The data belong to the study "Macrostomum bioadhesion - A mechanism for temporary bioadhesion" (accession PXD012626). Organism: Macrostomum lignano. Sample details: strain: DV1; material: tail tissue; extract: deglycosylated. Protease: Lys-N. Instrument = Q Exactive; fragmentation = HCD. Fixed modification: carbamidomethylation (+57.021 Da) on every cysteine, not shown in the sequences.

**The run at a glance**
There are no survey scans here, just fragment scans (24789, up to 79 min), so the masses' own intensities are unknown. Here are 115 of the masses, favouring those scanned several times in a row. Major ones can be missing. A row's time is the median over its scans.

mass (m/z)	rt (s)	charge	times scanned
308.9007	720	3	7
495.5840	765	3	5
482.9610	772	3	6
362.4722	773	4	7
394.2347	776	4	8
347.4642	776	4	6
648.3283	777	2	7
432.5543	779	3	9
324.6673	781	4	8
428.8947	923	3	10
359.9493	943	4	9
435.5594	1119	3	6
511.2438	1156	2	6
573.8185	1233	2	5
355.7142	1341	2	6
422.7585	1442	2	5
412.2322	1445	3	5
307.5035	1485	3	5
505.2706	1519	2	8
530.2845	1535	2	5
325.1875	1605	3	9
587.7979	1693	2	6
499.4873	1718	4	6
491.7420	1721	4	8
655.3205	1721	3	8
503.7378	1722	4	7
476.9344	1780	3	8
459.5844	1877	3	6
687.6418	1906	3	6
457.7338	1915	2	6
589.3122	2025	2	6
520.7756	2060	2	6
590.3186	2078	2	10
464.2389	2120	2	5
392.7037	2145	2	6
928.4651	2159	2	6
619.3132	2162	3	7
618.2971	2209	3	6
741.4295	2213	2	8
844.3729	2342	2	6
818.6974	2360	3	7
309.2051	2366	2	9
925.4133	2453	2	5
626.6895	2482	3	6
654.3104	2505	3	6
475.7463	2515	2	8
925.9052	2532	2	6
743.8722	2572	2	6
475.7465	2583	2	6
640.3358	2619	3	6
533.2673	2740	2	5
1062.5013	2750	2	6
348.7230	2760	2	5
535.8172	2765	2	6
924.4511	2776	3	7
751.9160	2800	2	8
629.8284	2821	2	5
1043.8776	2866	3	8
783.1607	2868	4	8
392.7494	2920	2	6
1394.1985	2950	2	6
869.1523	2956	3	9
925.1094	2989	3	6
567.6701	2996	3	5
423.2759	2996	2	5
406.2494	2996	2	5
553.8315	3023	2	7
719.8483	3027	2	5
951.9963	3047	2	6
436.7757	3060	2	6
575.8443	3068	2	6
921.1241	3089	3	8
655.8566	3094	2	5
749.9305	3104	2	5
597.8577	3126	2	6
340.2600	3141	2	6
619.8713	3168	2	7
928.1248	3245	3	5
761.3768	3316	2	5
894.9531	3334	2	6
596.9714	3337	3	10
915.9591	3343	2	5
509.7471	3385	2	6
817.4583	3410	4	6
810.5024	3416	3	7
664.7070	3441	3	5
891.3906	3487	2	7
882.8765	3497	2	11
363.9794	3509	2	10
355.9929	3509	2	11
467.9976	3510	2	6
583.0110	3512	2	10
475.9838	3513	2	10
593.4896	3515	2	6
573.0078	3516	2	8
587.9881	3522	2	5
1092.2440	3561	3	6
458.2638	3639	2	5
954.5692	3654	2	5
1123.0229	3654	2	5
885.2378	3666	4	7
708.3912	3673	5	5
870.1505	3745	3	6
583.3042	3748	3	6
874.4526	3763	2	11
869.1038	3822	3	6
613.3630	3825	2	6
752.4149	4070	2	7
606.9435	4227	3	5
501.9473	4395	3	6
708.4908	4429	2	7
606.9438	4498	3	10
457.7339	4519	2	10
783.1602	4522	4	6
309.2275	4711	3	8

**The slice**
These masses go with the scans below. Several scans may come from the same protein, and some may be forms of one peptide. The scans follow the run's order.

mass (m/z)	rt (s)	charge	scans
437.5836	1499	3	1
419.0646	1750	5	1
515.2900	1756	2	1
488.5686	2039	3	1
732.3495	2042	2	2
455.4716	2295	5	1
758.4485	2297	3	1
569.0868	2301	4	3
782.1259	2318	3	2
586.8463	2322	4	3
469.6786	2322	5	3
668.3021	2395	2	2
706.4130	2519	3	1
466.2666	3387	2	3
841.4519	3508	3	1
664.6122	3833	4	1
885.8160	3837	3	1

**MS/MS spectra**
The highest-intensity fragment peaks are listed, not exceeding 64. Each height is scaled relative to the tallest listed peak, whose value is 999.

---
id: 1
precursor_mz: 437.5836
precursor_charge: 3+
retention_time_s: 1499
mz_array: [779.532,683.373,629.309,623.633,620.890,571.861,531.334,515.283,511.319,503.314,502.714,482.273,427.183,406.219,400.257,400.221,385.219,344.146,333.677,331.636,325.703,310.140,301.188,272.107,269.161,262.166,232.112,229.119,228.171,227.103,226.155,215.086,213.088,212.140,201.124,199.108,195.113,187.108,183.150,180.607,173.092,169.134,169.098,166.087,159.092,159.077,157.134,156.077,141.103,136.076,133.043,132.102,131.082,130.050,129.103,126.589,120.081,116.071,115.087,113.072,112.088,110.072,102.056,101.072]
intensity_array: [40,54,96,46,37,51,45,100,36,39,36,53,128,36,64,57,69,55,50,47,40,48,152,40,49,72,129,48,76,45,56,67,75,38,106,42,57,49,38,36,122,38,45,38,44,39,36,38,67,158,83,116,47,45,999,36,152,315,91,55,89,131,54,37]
Explained peaks: y1 116.07 | b2(2+) 129.10 | y2 173.09 | y3 301.19 | b6-17(2+) 333.68 | int(DID) 344.15 | int(DVKG) 400.22 | y4 400.26 | int(PDVD) 427.18 | y5 515.28 | b6 683.37
Peptide matches:
1) KKPDVDIDVKGP, probability 99%
Protein: Galectin domain-containing protein (BOX15_Mlig001655g1, A0A267FSN1)

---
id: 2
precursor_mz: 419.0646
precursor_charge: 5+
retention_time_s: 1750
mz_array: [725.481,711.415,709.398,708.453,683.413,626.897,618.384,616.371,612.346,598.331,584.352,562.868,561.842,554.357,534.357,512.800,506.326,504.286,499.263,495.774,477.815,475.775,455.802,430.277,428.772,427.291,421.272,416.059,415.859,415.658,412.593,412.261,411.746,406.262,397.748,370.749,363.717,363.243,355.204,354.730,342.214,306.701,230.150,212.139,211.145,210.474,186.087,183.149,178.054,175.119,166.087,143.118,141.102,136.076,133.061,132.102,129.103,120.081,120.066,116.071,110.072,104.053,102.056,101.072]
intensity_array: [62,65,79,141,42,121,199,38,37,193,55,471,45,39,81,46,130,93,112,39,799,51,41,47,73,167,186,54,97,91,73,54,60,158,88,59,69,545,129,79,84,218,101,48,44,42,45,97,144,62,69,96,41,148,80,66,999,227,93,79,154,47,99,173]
Explained peaks: imm Q 101.07 | y1 132.10 | int(QG) 186.09 | b2-17 211.15 | int(TK-18) 212.14 | int(TK) 230.15 | y6-17(2+) 354.73 | b6-17(2+) 355.20 | y6(2+) 363.24 | b6(2+) 363.72 | b7-17(2+) 411.75 | precursor-17(5+) 415.66 | precursor-17(5+) M+1 415.86 | precursor-17(5+) M+2 416.06 | y7(2+) 427.29 | b8-17(2+) 475.78 | y8(2+) 477.82 | int(LRDN) 499.26 | b9-17(2+) 504.29 | b9(2+) 512.80 | y9(2+) 534.36 | y10-17(2+) 554.36 | y10(2+) 562.87 | y15(3+) 584.35 | y11-17(2+) 618.38 | y11(2+) 626.90 | y6-17 708.45 | b6-17 709.40 | y6 725.48
Peptide matches:
1) KVLRDNIQGITKPAIRRL, probability 99%
Protein: Histone H4 (A0A1I8JLE2)

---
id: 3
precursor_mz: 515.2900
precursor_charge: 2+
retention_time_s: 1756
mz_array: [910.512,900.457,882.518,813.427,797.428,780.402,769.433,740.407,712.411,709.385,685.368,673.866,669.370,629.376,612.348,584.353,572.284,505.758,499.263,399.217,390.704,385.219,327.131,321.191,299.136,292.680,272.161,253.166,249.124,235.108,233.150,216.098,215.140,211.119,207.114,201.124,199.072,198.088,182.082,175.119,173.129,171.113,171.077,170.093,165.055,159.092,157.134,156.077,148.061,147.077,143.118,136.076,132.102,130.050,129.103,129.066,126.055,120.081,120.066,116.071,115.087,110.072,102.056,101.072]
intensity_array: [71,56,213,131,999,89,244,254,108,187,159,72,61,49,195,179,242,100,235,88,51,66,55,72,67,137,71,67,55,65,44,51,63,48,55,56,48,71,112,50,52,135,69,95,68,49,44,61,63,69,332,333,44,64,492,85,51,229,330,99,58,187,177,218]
Explained peaks: imm Q 101.07 | y1-18 102.06 | y1 120.07 | y2-18 215.14 | y2 233.15 | b2-17 253.17 | y3-18 272.16 | b3 385.22 | b7-17(2+) 390.70 | b7(2+) 399.22 | b4 499.26 | a5 584.35 | b5 612.35 | a6 712.41 | b6 740.41 | a7 769.43 | b7-17 780.40 | b7 797.43 | a8 882.52 | b8 910.51
Peptide matches:
1) LRDNIQGIT, probability 99%
Protein: Histone H4 (A0A1I8JLE2)

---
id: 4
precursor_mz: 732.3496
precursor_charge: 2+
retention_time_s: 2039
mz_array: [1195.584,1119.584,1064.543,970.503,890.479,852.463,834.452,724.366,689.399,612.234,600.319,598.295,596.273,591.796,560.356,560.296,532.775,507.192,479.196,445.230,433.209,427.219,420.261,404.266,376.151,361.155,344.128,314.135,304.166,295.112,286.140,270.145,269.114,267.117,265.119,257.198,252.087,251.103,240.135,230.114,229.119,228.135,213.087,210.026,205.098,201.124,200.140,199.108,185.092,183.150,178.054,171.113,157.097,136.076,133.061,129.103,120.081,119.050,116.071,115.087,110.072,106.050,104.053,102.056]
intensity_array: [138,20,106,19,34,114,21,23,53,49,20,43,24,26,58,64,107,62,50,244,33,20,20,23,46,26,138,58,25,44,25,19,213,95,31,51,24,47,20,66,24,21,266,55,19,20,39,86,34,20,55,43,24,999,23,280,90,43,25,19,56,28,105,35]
Explained peaks: imm E 102.06 | imm M 104.05 | y1 106.05 | imm F 120.08 | int(GV-28) 129.10 | imm Y 136.08 | int(GV) 157.10 | int(PD-28) 185.09 | int(VE-28) 201.12 | int(FG) 205.10 | int(PD) 213.09 | int(VE) 229.12 | y2-18 251.10 | b2 257.20 | int(MY-28) 267.12 | y2 269.11 | int(GVE) 286.14 | int(MY) 295.11 | int(FGV) 304.17 | int(PDM) 344.13 | int(YPD) 376.15 | b3 404.27 | int(FGVE) 433.21 | int(YPDM) 507.19 | b9(2+) 532.78 | b5 560.36 | b10(2+) 598.30 | y5 612.23 | b6 689.40 | b7-18 834.45 | b7 852.46 | b9 1064.54 | b10 1195.58
Peptide matches:
1) KKFGVEYPDMYS, probability 99%
Protein: Uncharacterized protein (BOX15_Mlig020109g1, A0A267F8R1)

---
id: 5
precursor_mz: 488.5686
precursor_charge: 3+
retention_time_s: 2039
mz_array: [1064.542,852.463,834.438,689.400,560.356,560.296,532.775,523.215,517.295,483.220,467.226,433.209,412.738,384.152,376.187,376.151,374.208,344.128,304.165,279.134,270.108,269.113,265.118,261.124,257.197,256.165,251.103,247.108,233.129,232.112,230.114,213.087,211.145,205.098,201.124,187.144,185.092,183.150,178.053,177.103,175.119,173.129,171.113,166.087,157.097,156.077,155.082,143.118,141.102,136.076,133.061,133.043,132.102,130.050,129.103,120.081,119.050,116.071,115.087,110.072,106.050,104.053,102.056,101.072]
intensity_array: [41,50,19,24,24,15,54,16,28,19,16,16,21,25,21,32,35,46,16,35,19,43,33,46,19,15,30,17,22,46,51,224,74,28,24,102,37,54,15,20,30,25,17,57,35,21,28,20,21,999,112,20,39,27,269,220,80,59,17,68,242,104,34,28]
The same neutral mass as scan 4, at another charge and at about the same time. The peaks in common include that scan's b2, b5, b6, b7, b9, b9(2+), y1 and y2.
Explained peaks: imm E 102.06 | imm M 104.05 | y1 106.05 | imm F 120.08 | b2(2+) 129.10 | imm Y 136.08 | int(GV) 157.10 | int(FG-28) 177.10 | int(PD-28) 185.09 | int(FG) 205.10 | int(PD) 213.09 | int(YP-28) 233.13 | y2-18 251.10 | b2 257.20 | int(YP) 261.12 | y2 269.11 | int(FGV) 304.17 | int(PDM) 344.13 | int(YPD) 376.15 | int(FGVE) 433.21 | b9(2+) 532.78 | b5 560.36 | b6 689.40 | b7 852.46 | b9 1064.54
Peptide matches:
1) KKFGVEYPDMYS, probability 99%
Protein: Uncharacterized protein (BOX15_Mlig020109g1, A0A267F8R1)

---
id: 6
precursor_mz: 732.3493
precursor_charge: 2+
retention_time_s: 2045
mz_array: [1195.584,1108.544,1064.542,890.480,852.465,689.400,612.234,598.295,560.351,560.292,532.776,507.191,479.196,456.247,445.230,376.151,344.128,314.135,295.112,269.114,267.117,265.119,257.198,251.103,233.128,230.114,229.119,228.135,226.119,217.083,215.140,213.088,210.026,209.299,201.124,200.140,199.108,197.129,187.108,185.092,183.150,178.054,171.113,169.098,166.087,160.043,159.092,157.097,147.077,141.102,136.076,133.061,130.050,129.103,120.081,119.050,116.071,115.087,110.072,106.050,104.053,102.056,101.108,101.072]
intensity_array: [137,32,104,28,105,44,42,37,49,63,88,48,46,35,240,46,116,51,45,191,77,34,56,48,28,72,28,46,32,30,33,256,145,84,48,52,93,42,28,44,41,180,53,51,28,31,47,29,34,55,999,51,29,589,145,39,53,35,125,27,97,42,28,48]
The same neutral mass as scan 5, in a different charge state and at about the same time. Recurring here: scan 5's b2, b5, b6, b7, b9, b9(2+), y1 and y2.
Explained peaks: a1 101.11 | imm E 102.06 | imm M 104.05 | y1 106.05 | imm F 120.08 | imm Y 136.08 | y2-18 251.10 | b2 257.20 | y2 269.11 | int(PDM) 344.13 | int(YPD) 376.15 | int(YPDM) 507.19 | b9(2+) 532.78 | b5 560.35 | b10(2+) 598.30 | y5 612.23 | b6 689.40 | b7 852.47 | b9 1064.54 | b10 1195.58
Peptide matches:
1) KKFGVEYPDMYS, probability 99%
Protein: Uncharacterized protein (BOX15_Mlig020109g1, A0A267F8R1)

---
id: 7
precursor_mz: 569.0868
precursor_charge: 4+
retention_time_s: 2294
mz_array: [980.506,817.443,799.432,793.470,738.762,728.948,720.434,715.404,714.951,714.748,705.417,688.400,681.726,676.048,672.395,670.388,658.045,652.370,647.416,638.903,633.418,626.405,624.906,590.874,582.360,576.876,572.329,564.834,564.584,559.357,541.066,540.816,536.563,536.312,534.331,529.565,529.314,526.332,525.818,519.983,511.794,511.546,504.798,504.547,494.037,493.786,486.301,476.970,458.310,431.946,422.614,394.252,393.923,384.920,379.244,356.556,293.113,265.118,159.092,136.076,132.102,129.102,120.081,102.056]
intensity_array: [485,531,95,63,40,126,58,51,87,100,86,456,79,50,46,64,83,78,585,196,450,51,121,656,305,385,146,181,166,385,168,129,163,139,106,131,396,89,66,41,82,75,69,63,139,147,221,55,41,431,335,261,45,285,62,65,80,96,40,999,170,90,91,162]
Explained peaks: imm E 102.06 | y1 132.10 | imm Y 136.08 | int(YE-28) 265.12 | int(YE) 293.11 | b10(3+) 356.56 | b11(3+) 394.25 | b12(3+) 431.95 | y4 458.31 | b13(3+) 486.30 | b10-17(2+) 525.82 | b14(3+) 529.31 | b10(2+) 534.33 | y5 559.36 | precursor-18(4+) 564.58 | precursor-17(4+) 564.83 | b15(3+) 572.33 | b11-17(2+) 582.36 | b11(2+) 590.87 | b12-17(2+) 638.90 | b12(2+) 647.42 | b17(3+) 658.05 | y6-18 670.39 | b18(3+) 681.73 | y6 688.40 | b19(3+) 714.75 | b13-17(2+) 720.43 | b13(2+) 728.95 | b14(2+) 793.47 | y7-18 799.43 | y7 817.44 | y8 980.51
Peptide matches:
1) RRGGVKRISGLIYEETRAVL, probability 99%
Protein: Histone H4 (A0A1I8JLE2)

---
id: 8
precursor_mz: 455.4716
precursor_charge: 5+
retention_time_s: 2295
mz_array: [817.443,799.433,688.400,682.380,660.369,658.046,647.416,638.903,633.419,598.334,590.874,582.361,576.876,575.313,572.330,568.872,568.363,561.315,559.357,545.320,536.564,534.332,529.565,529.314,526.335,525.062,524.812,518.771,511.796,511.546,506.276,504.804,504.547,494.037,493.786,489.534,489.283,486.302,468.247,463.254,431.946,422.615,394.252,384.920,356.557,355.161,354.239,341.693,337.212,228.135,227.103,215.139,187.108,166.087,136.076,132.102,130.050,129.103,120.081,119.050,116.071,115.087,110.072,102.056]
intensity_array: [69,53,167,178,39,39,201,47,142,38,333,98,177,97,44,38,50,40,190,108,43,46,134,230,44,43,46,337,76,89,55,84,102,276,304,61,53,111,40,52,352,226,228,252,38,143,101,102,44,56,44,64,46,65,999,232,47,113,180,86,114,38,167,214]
Same neutral mass as scan 7, at another charge and at about the same time. The peaks in common include scan 7's b13(3+), b14(3+), b15(3+), b17(3+), y1, y5, y6 and y7.
Explained peaks: imm E 102.06 | y1 132.10 | imm Y 136.08 | b10(3+) 356.56 | b11(3+) 394.25 | b12(3+) 431.95 | b13(3+) 486.30 | b14(3+) 529.31 | b10(2+) 534.33 | y5 559.36 | b15(3+) 572.33 | b11-17(2+) 582.36 | b11(2+) 590.87 | b12-17(2+) 638.90 | b12(2+) 647.42 | b17(3+) 658.05 | y6 688.40 | y7-18 799.43 | y7 817.44
Peptide matches:
1) RRGGVKRISGLIYEETRAVL, probability 90%
Protein: Histone H4 (A0A1I8JLE2)

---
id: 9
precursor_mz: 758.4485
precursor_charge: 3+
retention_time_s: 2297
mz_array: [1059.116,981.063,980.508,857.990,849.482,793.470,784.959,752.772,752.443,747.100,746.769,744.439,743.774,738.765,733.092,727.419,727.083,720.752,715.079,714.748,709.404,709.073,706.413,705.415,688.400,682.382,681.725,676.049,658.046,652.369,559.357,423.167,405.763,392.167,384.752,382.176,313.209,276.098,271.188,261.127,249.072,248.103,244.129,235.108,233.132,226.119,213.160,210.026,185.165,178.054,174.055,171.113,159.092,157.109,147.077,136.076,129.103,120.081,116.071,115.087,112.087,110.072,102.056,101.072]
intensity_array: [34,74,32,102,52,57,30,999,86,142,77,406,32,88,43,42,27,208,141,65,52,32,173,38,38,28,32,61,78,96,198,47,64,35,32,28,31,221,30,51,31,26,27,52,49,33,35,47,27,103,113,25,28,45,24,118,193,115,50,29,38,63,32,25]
The same neutral mass as scan 7, in a different charge state and at about the same time. Recurring here: that scan's b14(2+), y5, y6 and y8.
Explained peaks: imm E 102.06 | imm R-17 112.09 | imm Y 136.08 | b2(2+) 157.11 | y2-18 213.16 | b2 313.21 | b7(2+) 405.76 | y5 559.36 | y6 688.40 | y19(3+) 706.41 | precursor-18(3+) 752.44 | precursor-17(3+) 752.77 | b14-17(2+) 784.96 | b14(2+) 793.47 | b15-17(2+) 849.48 | b15(2+) 857.99 | y8 980.51 | y18(2+) 981.06 | y19(2+) 1059.12
Peptide matches:
1) RRGGVKRISGLIYEETRAVL, probability 90%
Protein: Histone H4 (A0A1I8JLE2)

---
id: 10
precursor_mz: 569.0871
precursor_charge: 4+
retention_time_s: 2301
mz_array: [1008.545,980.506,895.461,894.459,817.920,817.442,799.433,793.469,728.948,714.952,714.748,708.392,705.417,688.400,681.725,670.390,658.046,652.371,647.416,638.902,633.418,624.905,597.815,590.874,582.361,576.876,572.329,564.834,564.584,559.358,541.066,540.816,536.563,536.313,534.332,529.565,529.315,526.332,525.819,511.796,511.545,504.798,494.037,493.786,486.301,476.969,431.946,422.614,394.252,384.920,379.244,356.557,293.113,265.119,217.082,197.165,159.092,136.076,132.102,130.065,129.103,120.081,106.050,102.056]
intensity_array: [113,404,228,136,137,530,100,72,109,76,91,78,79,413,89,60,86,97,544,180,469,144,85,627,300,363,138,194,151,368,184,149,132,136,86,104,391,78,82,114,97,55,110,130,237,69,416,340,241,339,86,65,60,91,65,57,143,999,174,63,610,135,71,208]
The same precursor as scan 7 and at about the same time. Shared peaks include that scan's b17(3+), b18(3+), b19(3+), y1, y5, y6, y7 and y8.
Explained peaks: imm E 102.06 | y1 132.10 | imm Y 136.08 | int(YE-28) 265.12 | int(YE) 293.11 | b10(3+) 356.56 | b11(3+) 394.25 | b12(3+) 431.95 | b13(3+) 486.30 | b10-17(2+) 525.82 | b14(3+) 529.32 | b10(2+) 534.33 | y5 559.36 | precursor-18(4+) 564.58 | precursor-17(4+) 564.83 | b15(3+) 572.33 | b11-17(2+) 582.36 | b11(2+) 590.87 | b12-17(2+) 638.90 | b12(2+) 647.42 | b17(3+) 658.05 | y6-18 670.39 | b18(3+) 681.73 | y6 688.40 | b19(3+) 714.75 | b13(2+) 728.95 | b14(2+) 793.47 | y7-18 799.43 | y7 817.44 | y8 980.51
Peptide matches:
1) RRGGVKRISGLIYEETRAVL, probability 90%
Protein: Histone H4 (A0A1I8JLE2)

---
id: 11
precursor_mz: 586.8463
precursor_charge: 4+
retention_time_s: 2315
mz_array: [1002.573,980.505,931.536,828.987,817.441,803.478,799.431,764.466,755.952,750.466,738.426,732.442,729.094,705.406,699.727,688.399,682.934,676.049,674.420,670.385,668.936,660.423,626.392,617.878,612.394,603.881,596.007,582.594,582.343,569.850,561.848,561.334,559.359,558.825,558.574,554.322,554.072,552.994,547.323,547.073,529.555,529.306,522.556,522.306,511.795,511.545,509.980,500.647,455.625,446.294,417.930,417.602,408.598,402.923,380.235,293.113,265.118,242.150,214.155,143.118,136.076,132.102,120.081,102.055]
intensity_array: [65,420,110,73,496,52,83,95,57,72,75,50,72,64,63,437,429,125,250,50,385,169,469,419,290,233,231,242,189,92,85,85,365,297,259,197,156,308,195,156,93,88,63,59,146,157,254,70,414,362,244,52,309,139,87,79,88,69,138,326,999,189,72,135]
Compared with scan 9, this peptide measures about 71.03 Da heavier. The peaks in common include that scan's y5, y6 and y8. Shifted by that mass, divided by the ion's charge: scan 9's b14(2+) to 828.99 (b15(2+) here).
Explained peaks: imm E 102.06 | y1 132.10 | imm Y 136.08 | int(YE-28) 265.12 | int(YE) 293.11 | b11(3+) 380.24 | b12(3+) 417.93 | b13(3+) 455.63 | b14(3+) 509.98 | b15(3+) 552.99 | y5 559.36 | b11-17(2+) 561.33 | b11(2+) 569.85 | precursor-18(4+) 582.34 | precursor-17(4+) 582.59 | b16(3+) 596.01 | b12-17(2+) 617.88 | b12(2+) 626.39 | y6-18 670.39 | b13-17(2+) 674.42 | b13(2+) 682.93 | y6 688.40 | b19(3+) 705.41 | b20(3+) 738.43 | b14-17(2+) 755.95 | b14(2+) 764.47 | y7-18 799.43 | y7 817.44 | b15(2+) 828.99 | y8 980.51
Peptide matches:
1) ARRGGVKRISGLIYEETRAVL, probability 90%
Protein: Histone H4 (A0A1I8JLE2)

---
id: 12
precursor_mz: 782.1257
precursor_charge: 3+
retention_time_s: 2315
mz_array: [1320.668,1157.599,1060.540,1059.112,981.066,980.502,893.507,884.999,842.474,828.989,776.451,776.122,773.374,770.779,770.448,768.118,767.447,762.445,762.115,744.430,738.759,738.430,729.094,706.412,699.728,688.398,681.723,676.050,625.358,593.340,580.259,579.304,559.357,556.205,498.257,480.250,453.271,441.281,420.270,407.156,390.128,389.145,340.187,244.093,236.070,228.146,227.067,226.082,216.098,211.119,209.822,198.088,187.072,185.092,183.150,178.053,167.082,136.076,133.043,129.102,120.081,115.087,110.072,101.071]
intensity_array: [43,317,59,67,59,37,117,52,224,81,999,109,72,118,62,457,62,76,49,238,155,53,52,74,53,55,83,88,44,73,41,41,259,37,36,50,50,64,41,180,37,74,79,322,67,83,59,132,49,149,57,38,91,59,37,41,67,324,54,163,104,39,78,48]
The same neutral mass as scan 11, in a different charge state and at about the same time. The peaks in common include scan 11's b15(2+), y5, y6 and y8.
Explained peaks: imm Y 136.08 | b2-17 211.12 | b2 228.15 | b8(2+) 441.28 | y5 559.36 | y6 688.40 | y19(3+) 706.41 | precursor-18(3+) 776.12 | precursor-17(3+) 776.45 | b15(2+) 828.99 | b16-17(2+) 885.00 | b16(2+) 893.51 | y8 980.50 | y18(2+) 981.07 | y19(2+) 1059.11
Peptide matches:
1) ARRGGVKRISGLIYEETRAVL, probability 90%
Protein: Histone H4 (A0A1I8JLE2)

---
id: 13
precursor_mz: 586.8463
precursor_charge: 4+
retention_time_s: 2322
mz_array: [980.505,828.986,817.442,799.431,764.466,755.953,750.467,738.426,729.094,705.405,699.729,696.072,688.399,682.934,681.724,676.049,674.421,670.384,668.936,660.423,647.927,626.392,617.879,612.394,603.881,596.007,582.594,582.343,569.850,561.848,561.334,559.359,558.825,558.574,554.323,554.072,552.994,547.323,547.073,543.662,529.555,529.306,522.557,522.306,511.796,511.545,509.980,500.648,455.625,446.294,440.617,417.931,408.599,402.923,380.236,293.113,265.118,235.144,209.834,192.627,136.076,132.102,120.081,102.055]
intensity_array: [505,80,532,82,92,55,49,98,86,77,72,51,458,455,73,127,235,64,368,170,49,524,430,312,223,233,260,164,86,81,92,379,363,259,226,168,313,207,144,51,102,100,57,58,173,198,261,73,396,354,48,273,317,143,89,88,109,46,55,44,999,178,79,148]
The same precursor as scan 11 and at about the same time. Shared peaks include that scan's b16(3+), b19(3+), b20(3+), y1, y5, y6, y7 and y8.
Explained peaks: imm E 102.06 | y1 132.10 | imm Y 136.08 | b3(2+) 192.63 | int(YE-28) 265.12 | int(YE) 293.11 | b11(3+) 380.24 | b12(3+) 417.93 | b13(3+) 455.63 | b14(3+) 509.98 | b15(3+) 552.99 | y5 559.36 | b11-17(2+) 561.33 | b11(2+) 569.85 | precursor-18(4+) 582.34 | precursor-17(4+) 582.59 | b16(3+) 596.01 | b12-17(2+) 617.88 | b12(2+) 626.39 | y6-18 670.38 | b13-17(2+) 674.42 | b18(3+) 681.72 | b13(2+) 682.93 | y6 688.40 | b19(3+) 705.41 | b20(3+) 738.43 | b14-17(2+) 755.95 | b14(2+) 764.47 | y7-18 799.43 | y7 817.44 | b15(2+) 828.99 | y8 980.51
Peptide matches:
1) ARRGGVKRISGLIYEETRAVL, probability 99%
Protein: Histone H4 (A0A1I8JLE2)

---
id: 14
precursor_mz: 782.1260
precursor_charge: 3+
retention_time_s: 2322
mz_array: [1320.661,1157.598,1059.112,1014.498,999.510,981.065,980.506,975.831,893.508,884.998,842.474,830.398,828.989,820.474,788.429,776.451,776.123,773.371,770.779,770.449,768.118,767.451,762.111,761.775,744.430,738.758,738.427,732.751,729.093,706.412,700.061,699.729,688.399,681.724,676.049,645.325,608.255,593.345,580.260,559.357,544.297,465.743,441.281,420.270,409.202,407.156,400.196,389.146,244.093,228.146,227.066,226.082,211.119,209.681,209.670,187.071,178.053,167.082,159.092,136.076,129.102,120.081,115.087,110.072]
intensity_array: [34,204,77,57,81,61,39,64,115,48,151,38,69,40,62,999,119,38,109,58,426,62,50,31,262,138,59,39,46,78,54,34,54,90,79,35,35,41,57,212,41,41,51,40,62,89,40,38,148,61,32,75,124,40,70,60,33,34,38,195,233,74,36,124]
The same neutral mass as scan 11, at another charge and at about the same time. Recurring here: scan 11's b15(2+), y5, y6 and y8.
Explained peaks: imm Y 136.08 | b2-17 211.12 | b2 228.15 | b8(2+) 441.28 | y5 559.36 | y6 688.40 | y19(3+) 706.41 | precursor-18(3+) 776.12 | precursor-17(3+) 776.45 | b15-17(2+) 820.47 | b15(2+) 828.99 | b16-17(2+) 885.00 | b16(2+) 893.51 | y8 980.51 | y18(2+) 981.07 | y19(2+) 1059.11
Peptide matches:
1) ARRGGVKRISGLIYEETRAVL, probability 90%
Protein: Histone H4 (A0A1I8JLE2)

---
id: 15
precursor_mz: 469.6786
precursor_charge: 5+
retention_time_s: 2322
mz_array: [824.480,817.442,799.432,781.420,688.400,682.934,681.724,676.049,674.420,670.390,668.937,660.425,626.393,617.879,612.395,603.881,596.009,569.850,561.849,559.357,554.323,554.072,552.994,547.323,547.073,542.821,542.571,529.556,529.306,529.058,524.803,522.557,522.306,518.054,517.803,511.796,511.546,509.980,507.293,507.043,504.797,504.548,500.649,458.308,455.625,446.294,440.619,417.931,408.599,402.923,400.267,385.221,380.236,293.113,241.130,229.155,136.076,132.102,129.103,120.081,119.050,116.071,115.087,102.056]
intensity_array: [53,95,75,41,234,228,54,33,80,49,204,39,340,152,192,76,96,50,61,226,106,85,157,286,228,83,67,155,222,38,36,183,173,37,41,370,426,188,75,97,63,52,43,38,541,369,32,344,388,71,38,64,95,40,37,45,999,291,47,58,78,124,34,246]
The same neutral mass as scan 11, in a different charge state and at about the same time. The peaks in common include that scan's b13(3+), b14(3+), b15(3+), b16(3+), y1, y5, y6 and y7.
Explained peaks: imm E 102.06 | y1 132.10 | imm Y 136.08 | int(YE) 293.11 | b11(3+) 380.24 | b12(3+) 417.93 | b13(3+) 455.63 | y4 458.31 | b14(3+) 509.98 | b15(3+) 552.99 | y5 559.36 | b11(2+) 569.85 | b16(3+) 596.01 | b12-17(2+) 617.88 | b12(2+) 626.39 | y6-18 670.39 | b13-17(2+) 674.42 | b18(3+) 681.72 | b13(2+) 682.93 | y6 688.40 | y7-18 799.43 | y7 817.44
Peptide matches:
1) ARRGGVKRISGLIYEETRAVL, probability 90%
Protein: Histone H4 (A0A1I8JLE2)

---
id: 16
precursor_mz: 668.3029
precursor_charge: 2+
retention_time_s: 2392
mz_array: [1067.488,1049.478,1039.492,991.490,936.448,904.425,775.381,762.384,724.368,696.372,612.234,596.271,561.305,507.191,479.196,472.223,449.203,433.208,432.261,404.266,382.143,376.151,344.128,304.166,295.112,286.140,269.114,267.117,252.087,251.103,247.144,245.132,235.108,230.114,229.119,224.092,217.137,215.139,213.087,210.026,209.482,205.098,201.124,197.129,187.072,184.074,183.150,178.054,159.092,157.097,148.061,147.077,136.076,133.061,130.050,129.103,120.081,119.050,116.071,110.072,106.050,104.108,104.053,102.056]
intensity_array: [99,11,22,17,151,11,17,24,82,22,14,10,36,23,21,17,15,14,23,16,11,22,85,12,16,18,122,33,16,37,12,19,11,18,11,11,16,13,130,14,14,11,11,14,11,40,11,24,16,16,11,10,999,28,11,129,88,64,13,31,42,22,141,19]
Relative to scan 5, the neutral mass is about 128.09 Da lighter. Shared peaks include scan 5's y1 and y2. Shifted by that mass: that scan's b5 to 432.26 (b4 here), b6 to 561.31 (b5 here), b7 to 724.37 (b6 here), b9 to 936.45 (b8 here).
Explained peaks: imm E 102.06 | imm M 104.05 | y1 106.05 | imm F 120.08 | int(GV-28) 129.10 | imm Y 136.08 | int(GV) 157.10 | int(VE-28) 201.12 | int(FG) 205.10 | int(PD) 213.09 | int(VE) 229.12 | y2-18 251.10 | int(MY-28) 267.12 | y2 269.11 | int(GVE) 286.14 | int(MY) 295.11 | int(FGV) 304.17 | int(PDM) 344.13 | int(YPD) 376.15 | y3-18 382.14 | a4 404.27 | b4 432.26 | int(FGVE) 433.21 | int(GVEY) 449.20 | int(YPDM) 507.19 | b5 561.31 | y5 612.23 | a6 696.37 | b6 724.37 | b8 936.45 | a9 1039.49 | b9-18 1049.48 | b9 1067.49
Peptide matches:
1) KFGVEYPDMYS, probability 99%
Protein: Uncharacterized protein (BOX15_Mlig020109g1, A0A267F8R1)

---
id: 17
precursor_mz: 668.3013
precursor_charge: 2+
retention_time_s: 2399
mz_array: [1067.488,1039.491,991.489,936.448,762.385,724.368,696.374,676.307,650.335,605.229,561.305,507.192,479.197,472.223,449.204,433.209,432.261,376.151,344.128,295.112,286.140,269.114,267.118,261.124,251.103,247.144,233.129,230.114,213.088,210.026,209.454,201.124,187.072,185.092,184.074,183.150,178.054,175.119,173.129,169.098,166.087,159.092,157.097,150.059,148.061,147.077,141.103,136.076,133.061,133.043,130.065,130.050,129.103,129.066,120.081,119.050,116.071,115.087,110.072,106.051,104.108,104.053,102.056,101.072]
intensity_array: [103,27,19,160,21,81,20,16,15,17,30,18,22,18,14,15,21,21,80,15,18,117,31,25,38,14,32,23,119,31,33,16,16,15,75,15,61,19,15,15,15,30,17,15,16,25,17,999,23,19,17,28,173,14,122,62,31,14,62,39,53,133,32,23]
Same precursor as scan 16 and at about the same time. Shared peaks include scan 16's b4, b5, b6, b8, b9, y1 and y2.
Explained peaks: imm E 102.06 | imm M 104.05 | y1 106.05 | imm F 120.08 | int(GV-28) 129.10 | imm Y 136.08 | int(GV) 157.10 | int(PD-28) 185.09 | int(PD) 213.09 | int(YP-28) 233.13 | y2-18 251.10 | int(YP) 261.12 | int(MY-28) 267.12 | y2 269.11 | int(GVE) 286.14 | int(MY) 295.11 | int(PDM) 344.13 | int(YPD) 376.15 | b4 432.26 | int(FGVE) 433.21 | int(GVEY) 449.20 | int(YPDM) 507.19 | b5 561.31 | a6 696.37 | b6 724.37 | b8 936.45 | a9 1039.49 | b9 1067.49
Peptide matches:
1) KFGVEYPDMYS, probability 99%
Protein: Uncharacterized protein (BOX15_Mlig020109g1, A0A267F8R1)

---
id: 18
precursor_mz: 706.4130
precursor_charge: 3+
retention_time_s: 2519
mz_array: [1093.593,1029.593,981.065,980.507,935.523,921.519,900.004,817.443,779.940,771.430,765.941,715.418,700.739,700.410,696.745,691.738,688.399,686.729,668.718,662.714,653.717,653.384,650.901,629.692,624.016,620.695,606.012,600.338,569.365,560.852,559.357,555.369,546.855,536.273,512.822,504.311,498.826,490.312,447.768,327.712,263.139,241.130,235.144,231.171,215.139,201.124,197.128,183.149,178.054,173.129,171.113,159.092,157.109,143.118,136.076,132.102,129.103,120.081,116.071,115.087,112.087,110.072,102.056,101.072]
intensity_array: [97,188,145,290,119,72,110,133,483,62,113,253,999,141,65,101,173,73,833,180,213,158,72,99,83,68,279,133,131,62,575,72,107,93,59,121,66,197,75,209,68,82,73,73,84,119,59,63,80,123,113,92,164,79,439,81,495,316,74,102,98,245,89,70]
Against scan 7, the neutral mass is about 156.10 Da lighter. The peaks in common include that scan's y1, y5, y6, y7 and y8. Shifted by that mass, divided by the ion's charge: that scan's b11(2+) to 512.82 (b10(2+) here), b12(2+) to 569.37 (b11(2+) here), b13(2+) to 650.90 (b12(2+) here), b14(2+) to 715.42 (b13(2+) here).
Explained peaks: imm E 102.06 | imm R-17 112.09 | y1 132.10 | imm Y 136.08 | int(GL-28) 143.12 | int(GL) 171.11 | int(IS-28) 173.13 | int(IS) 201.12 | y2 231.17 | b6(2+) 327.71 | b9-17(2+) 447.77 | b10-17(2+) 504.31 | b10(2+) 512.82 | y5 559.36 | b11-17(2+) 560.85 | b11(2+) 569.37 | b12(2+) 650.90 | y6 688.40 | precursor-18(3+) 700.41 | precursor-17(3+) 700.74 | b13(2+) 715.42 | b14-17(2+) 771.43 | b14(2+) 779.94 | y7 817.44 | b16-17(2+) 900.00 | b17-17(2+) 935.52 | y8 980.51 | y18(2+) 981.07 | y9 1093.59
Peptide matches:
1) RGGVKRISGLIYEETRAVL, probability 99%
Protein: Histone H4 (A0A1I8JLE2)

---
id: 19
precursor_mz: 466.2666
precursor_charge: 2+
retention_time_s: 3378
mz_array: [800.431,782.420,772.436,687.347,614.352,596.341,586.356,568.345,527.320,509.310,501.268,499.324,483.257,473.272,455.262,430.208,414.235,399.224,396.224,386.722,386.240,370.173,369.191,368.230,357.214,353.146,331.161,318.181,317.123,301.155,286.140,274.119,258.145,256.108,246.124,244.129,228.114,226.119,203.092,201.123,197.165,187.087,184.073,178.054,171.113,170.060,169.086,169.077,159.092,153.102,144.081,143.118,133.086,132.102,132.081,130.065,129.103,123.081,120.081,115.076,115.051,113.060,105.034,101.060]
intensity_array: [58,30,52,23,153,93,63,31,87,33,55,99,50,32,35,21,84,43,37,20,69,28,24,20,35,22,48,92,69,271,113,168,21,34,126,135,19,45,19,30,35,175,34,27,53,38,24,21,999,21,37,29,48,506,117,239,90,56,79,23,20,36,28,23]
Explained peaks: y1 132.10 | int(GI-28) 143.12 | imm W 159.09 | int(GI) 171.11 | int(LS) 201.12 | b2-18 226.12 | b2 244.13 | int(SW-28) 246.12 | int(SW-18) 256.11 | int(SW) 274.12 | int(DGI) 286.14 | b3 301.16 | y2 318.18 | a4 386.24 | b4-18 396.22 | int(DGIL) 399.22 | b4 414.24 | a5 499.32 | b5-18 509.31 | b5 527.32 | a6 586.36 | b6-18 596.34 | b6 614.35 | a7 772.44 | b7-18 782.42 | b7 800.43
Peptide matches:
1) KDGILSWL, probability 99%
Protein: Thioredoxin domain-containing protein (BOX15_Mlig030911g2, A0A267E9P4)

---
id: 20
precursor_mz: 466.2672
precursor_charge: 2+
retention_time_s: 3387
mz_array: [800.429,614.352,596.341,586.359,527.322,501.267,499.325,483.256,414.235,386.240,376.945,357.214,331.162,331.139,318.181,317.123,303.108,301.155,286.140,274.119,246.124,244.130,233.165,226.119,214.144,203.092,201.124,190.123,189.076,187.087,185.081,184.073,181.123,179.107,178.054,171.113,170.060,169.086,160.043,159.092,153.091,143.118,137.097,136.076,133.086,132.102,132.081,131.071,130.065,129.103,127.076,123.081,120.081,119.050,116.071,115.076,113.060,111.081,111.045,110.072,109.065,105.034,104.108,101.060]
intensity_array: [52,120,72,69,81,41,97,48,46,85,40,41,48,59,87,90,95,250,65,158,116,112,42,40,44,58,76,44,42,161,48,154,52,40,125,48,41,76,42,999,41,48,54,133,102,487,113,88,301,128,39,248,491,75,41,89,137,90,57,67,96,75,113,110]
The same precursor as scan 19 and at about the same time. Recurring here: scan 19's b2, b3, b4, b5, b6, b7, y1 and y2.
Explained peaks: y1 132.10 | imm W 159.09 | b2-18 226.12 | b2 244.13 | int(DGI) 286.14 | b3 301.16 | y2 318.18 | a4 386.24 | b4 414.24 | a5 499.33 | b5 527.32 | a6 586.36 | b6-18 596.34 | b6 614.35 | b7 800.43
Peptide matches:
1) KDGILSWL, probability 99%
Protein: Thioredoxin domain-containing protein (BOX15_Mlig030911g2, A0A267E9P4)

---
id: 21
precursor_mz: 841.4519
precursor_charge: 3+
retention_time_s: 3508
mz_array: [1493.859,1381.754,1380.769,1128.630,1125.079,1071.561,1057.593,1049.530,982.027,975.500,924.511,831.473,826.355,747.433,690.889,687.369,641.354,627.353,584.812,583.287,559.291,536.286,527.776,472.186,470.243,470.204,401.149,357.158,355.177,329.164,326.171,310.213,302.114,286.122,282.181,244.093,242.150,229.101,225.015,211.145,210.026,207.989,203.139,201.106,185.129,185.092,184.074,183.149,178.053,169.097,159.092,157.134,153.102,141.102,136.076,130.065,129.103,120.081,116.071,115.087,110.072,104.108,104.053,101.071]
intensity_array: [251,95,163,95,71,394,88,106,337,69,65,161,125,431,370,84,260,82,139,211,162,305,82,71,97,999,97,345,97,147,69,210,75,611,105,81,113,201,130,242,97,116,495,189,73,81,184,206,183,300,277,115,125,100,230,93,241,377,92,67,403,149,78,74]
Explained peaks: nothing assigned
Peptide matches: no peptide assigned

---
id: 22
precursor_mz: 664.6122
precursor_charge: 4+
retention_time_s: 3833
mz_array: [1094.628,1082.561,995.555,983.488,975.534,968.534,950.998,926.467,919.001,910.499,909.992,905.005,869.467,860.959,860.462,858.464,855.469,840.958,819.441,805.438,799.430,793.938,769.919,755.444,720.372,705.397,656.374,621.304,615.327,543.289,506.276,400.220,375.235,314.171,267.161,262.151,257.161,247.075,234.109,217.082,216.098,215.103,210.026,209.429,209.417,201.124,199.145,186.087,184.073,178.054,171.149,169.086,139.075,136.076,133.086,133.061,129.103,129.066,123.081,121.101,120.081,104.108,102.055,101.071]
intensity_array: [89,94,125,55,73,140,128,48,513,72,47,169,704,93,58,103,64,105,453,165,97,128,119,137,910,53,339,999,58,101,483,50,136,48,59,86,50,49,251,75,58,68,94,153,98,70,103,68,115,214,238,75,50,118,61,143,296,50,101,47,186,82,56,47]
Explained peaks: imm Q 101.07 | imm E 102.06 | int(AG) 129.07 | int(VV-28) 171.15 | int(GQ) 186.09 | int(VV) 199.15 | int(VD) 215.10 | int(QS) 216.10 | int(DM) 247.08 | b2 257.16 | y2 262.15 | int(ELA) 314.17 | y3 375.24 | y4 506.28 | b6 543.29 | y17(3+) 615.33 | y5 621.30 | b7 656.37 | b14(2+) 705.40 | y6 720.37 | b8 755.44 | b15(2+) 769.92 | y15(2+) 793.94 | b16(2+) 805.44 | y7 819.44 | b17(2+) 840.96 | y16(2+) 858.46 | b18-18(2+) 860.46 | b18-17(2+) 860.96 | b18(2+) 869.47 | b19-18(2+) 909.99 | b19-18(2+) M+1 910.50 | b19(2+) 919.00 | y18(2+) 951.00 | b20(2+) 968.53 | y9 975.53
Peptide matches:
1) KQSAAGLVGQELAREAAGVVVDMIRS, probability 99%
Protein: RuvB-like helicase (BOX15_Mlig022910g5, A0A267FV70)

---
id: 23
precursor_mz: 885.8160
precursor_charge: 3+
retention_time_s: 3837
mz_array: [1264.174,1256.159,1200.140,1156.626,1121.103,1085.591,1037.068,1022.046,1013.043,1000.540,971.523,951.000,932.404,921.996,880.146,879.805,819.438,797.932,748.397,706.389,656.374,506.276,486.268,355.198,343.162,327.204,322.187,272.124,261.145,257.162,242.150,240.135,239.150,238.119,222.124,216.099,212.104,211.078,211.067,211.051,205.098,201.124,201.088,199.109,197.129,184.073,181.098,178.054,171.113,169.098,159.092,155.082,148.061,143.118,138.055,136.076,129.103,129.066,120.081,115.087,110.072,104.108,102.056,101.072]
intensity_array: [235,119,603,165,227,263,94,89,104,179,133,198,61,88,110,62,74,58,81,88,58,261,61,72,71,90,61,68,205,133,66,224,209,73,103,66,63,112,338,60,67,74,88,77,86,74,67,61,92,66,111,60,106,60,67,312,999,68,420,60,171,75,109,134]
Same neutral mass as scan 22, at another charge and at about the same time. Recurring here: scan 22's b2, b7, y4, y7 and y18(2+).
Explained peaks: imm Q 101.07 | imm E 102.06 | b2-18 239.15 | b2-17 240.14 | int(AGL) 242.15 | b2 257.16 | int(EAA) 272.12 | int(GLVG) 327.20 | b5 486.27 | y4 506.28 | b7 656.37 | y7 819.44 | precursor-18(3+) 879.81 | precursor-17(3+) 880.15 | y18(2+) 951.00 | y19(2+) 1000.54 | y21(2+) 1085.59 | y22(2+) 1121.10 | y23(2+) 1156.63 | y24(2+) 1200.14 | y25(2+) 1264.17
Peptide matches:
1) KQSAAGLVGQELAREAAGVVVDMIRS, probability 90%
Protein: RuvB-like helicase (BOX15_Mlig022910g5, A0A267FV70)

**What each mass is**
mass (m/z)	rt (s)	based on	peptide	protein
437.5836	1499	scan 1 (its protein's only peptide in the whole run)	KKPDVDIDVKGP	Galectin domain-containing protein (A0A267FSN1) (rests on one peptide)
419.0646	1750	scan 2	KVLRDNIQGITKPAIRRL	Histone H4 (A0A1I8JLE2)
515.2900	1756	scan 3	LRDNIQGIT	Histone H4 (A0A1I8JLE2)
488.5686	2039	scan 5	KKFGVEYPDMYS	Uncharacterized protein (A0A267F8R1)
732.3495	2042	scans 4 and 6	KKFGVEYPDMYS	Uncharacterized protein (A0A267F8R1)
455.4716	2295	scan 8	RRGGVKRISGLIYEETRAVL	Histone H4 (A0A1I8JLE2)
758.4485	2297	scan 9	RRGGVKRISGLIYEETRAVL	Histone H4 (A0A1I8JLE2)
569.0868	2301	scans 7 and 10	RRGGVKRISGLIYEETRAVL	Histone H4 (A0A1I8JLE2)
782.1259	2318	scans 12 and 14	ARRGGVKRISGLIYEETRAVL	Histone H4 (A0A1I8JLE2)
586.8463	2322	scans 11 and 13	ARRGGVKRISGLIYEETRAVL	Histone H4 (A0A1I8JLE2)
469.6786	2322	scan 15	ARRGGVKRISGLIYEETRAVL	Histone H4 (A0A1I8JLE2)
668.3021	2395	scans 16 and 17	KFGVEYPDMYS	Uncharacterized protein (A0A267F8R1)
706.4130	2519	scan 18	RGGVKRISGLIYEETRAVL	Histone H4 (A0A1I8JLE2)
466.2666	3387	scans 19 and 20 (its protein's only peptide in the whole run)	KDGILSWL	Thioredoxin domain-containing protein (A0A267E9P4) (rests on one peptide)
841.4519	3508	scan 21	no label	-
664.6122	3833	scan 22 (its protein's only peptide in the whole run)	KQSAAGLVGQELAREAAGVVVDMIRS	RuvB-like helicase (A0A267FV70) (rests on one peptide)
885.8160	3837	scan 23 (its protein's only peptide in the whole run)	KQSAAGLVGQELAREAAGVVVDMIRS	RuvB-like helicase (A0A267FV70) (rests on one peptide)

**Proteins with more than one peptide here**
- Scans 2, 3, 7, 8, 9, 10, 11, 12, 13, 14, 15 and 18: 5 peptides of Histone H4 (A0A1I8JLE2). These scans cover residues 14-52 of its 142 residues.
- Scans 4, 5, 6, 16 and 17: 2 peptides of Uncharacterized protein (BOX15_Mlig020109g1, A0A267F8R1). These scans cover residues 48-59 of its 154 residues.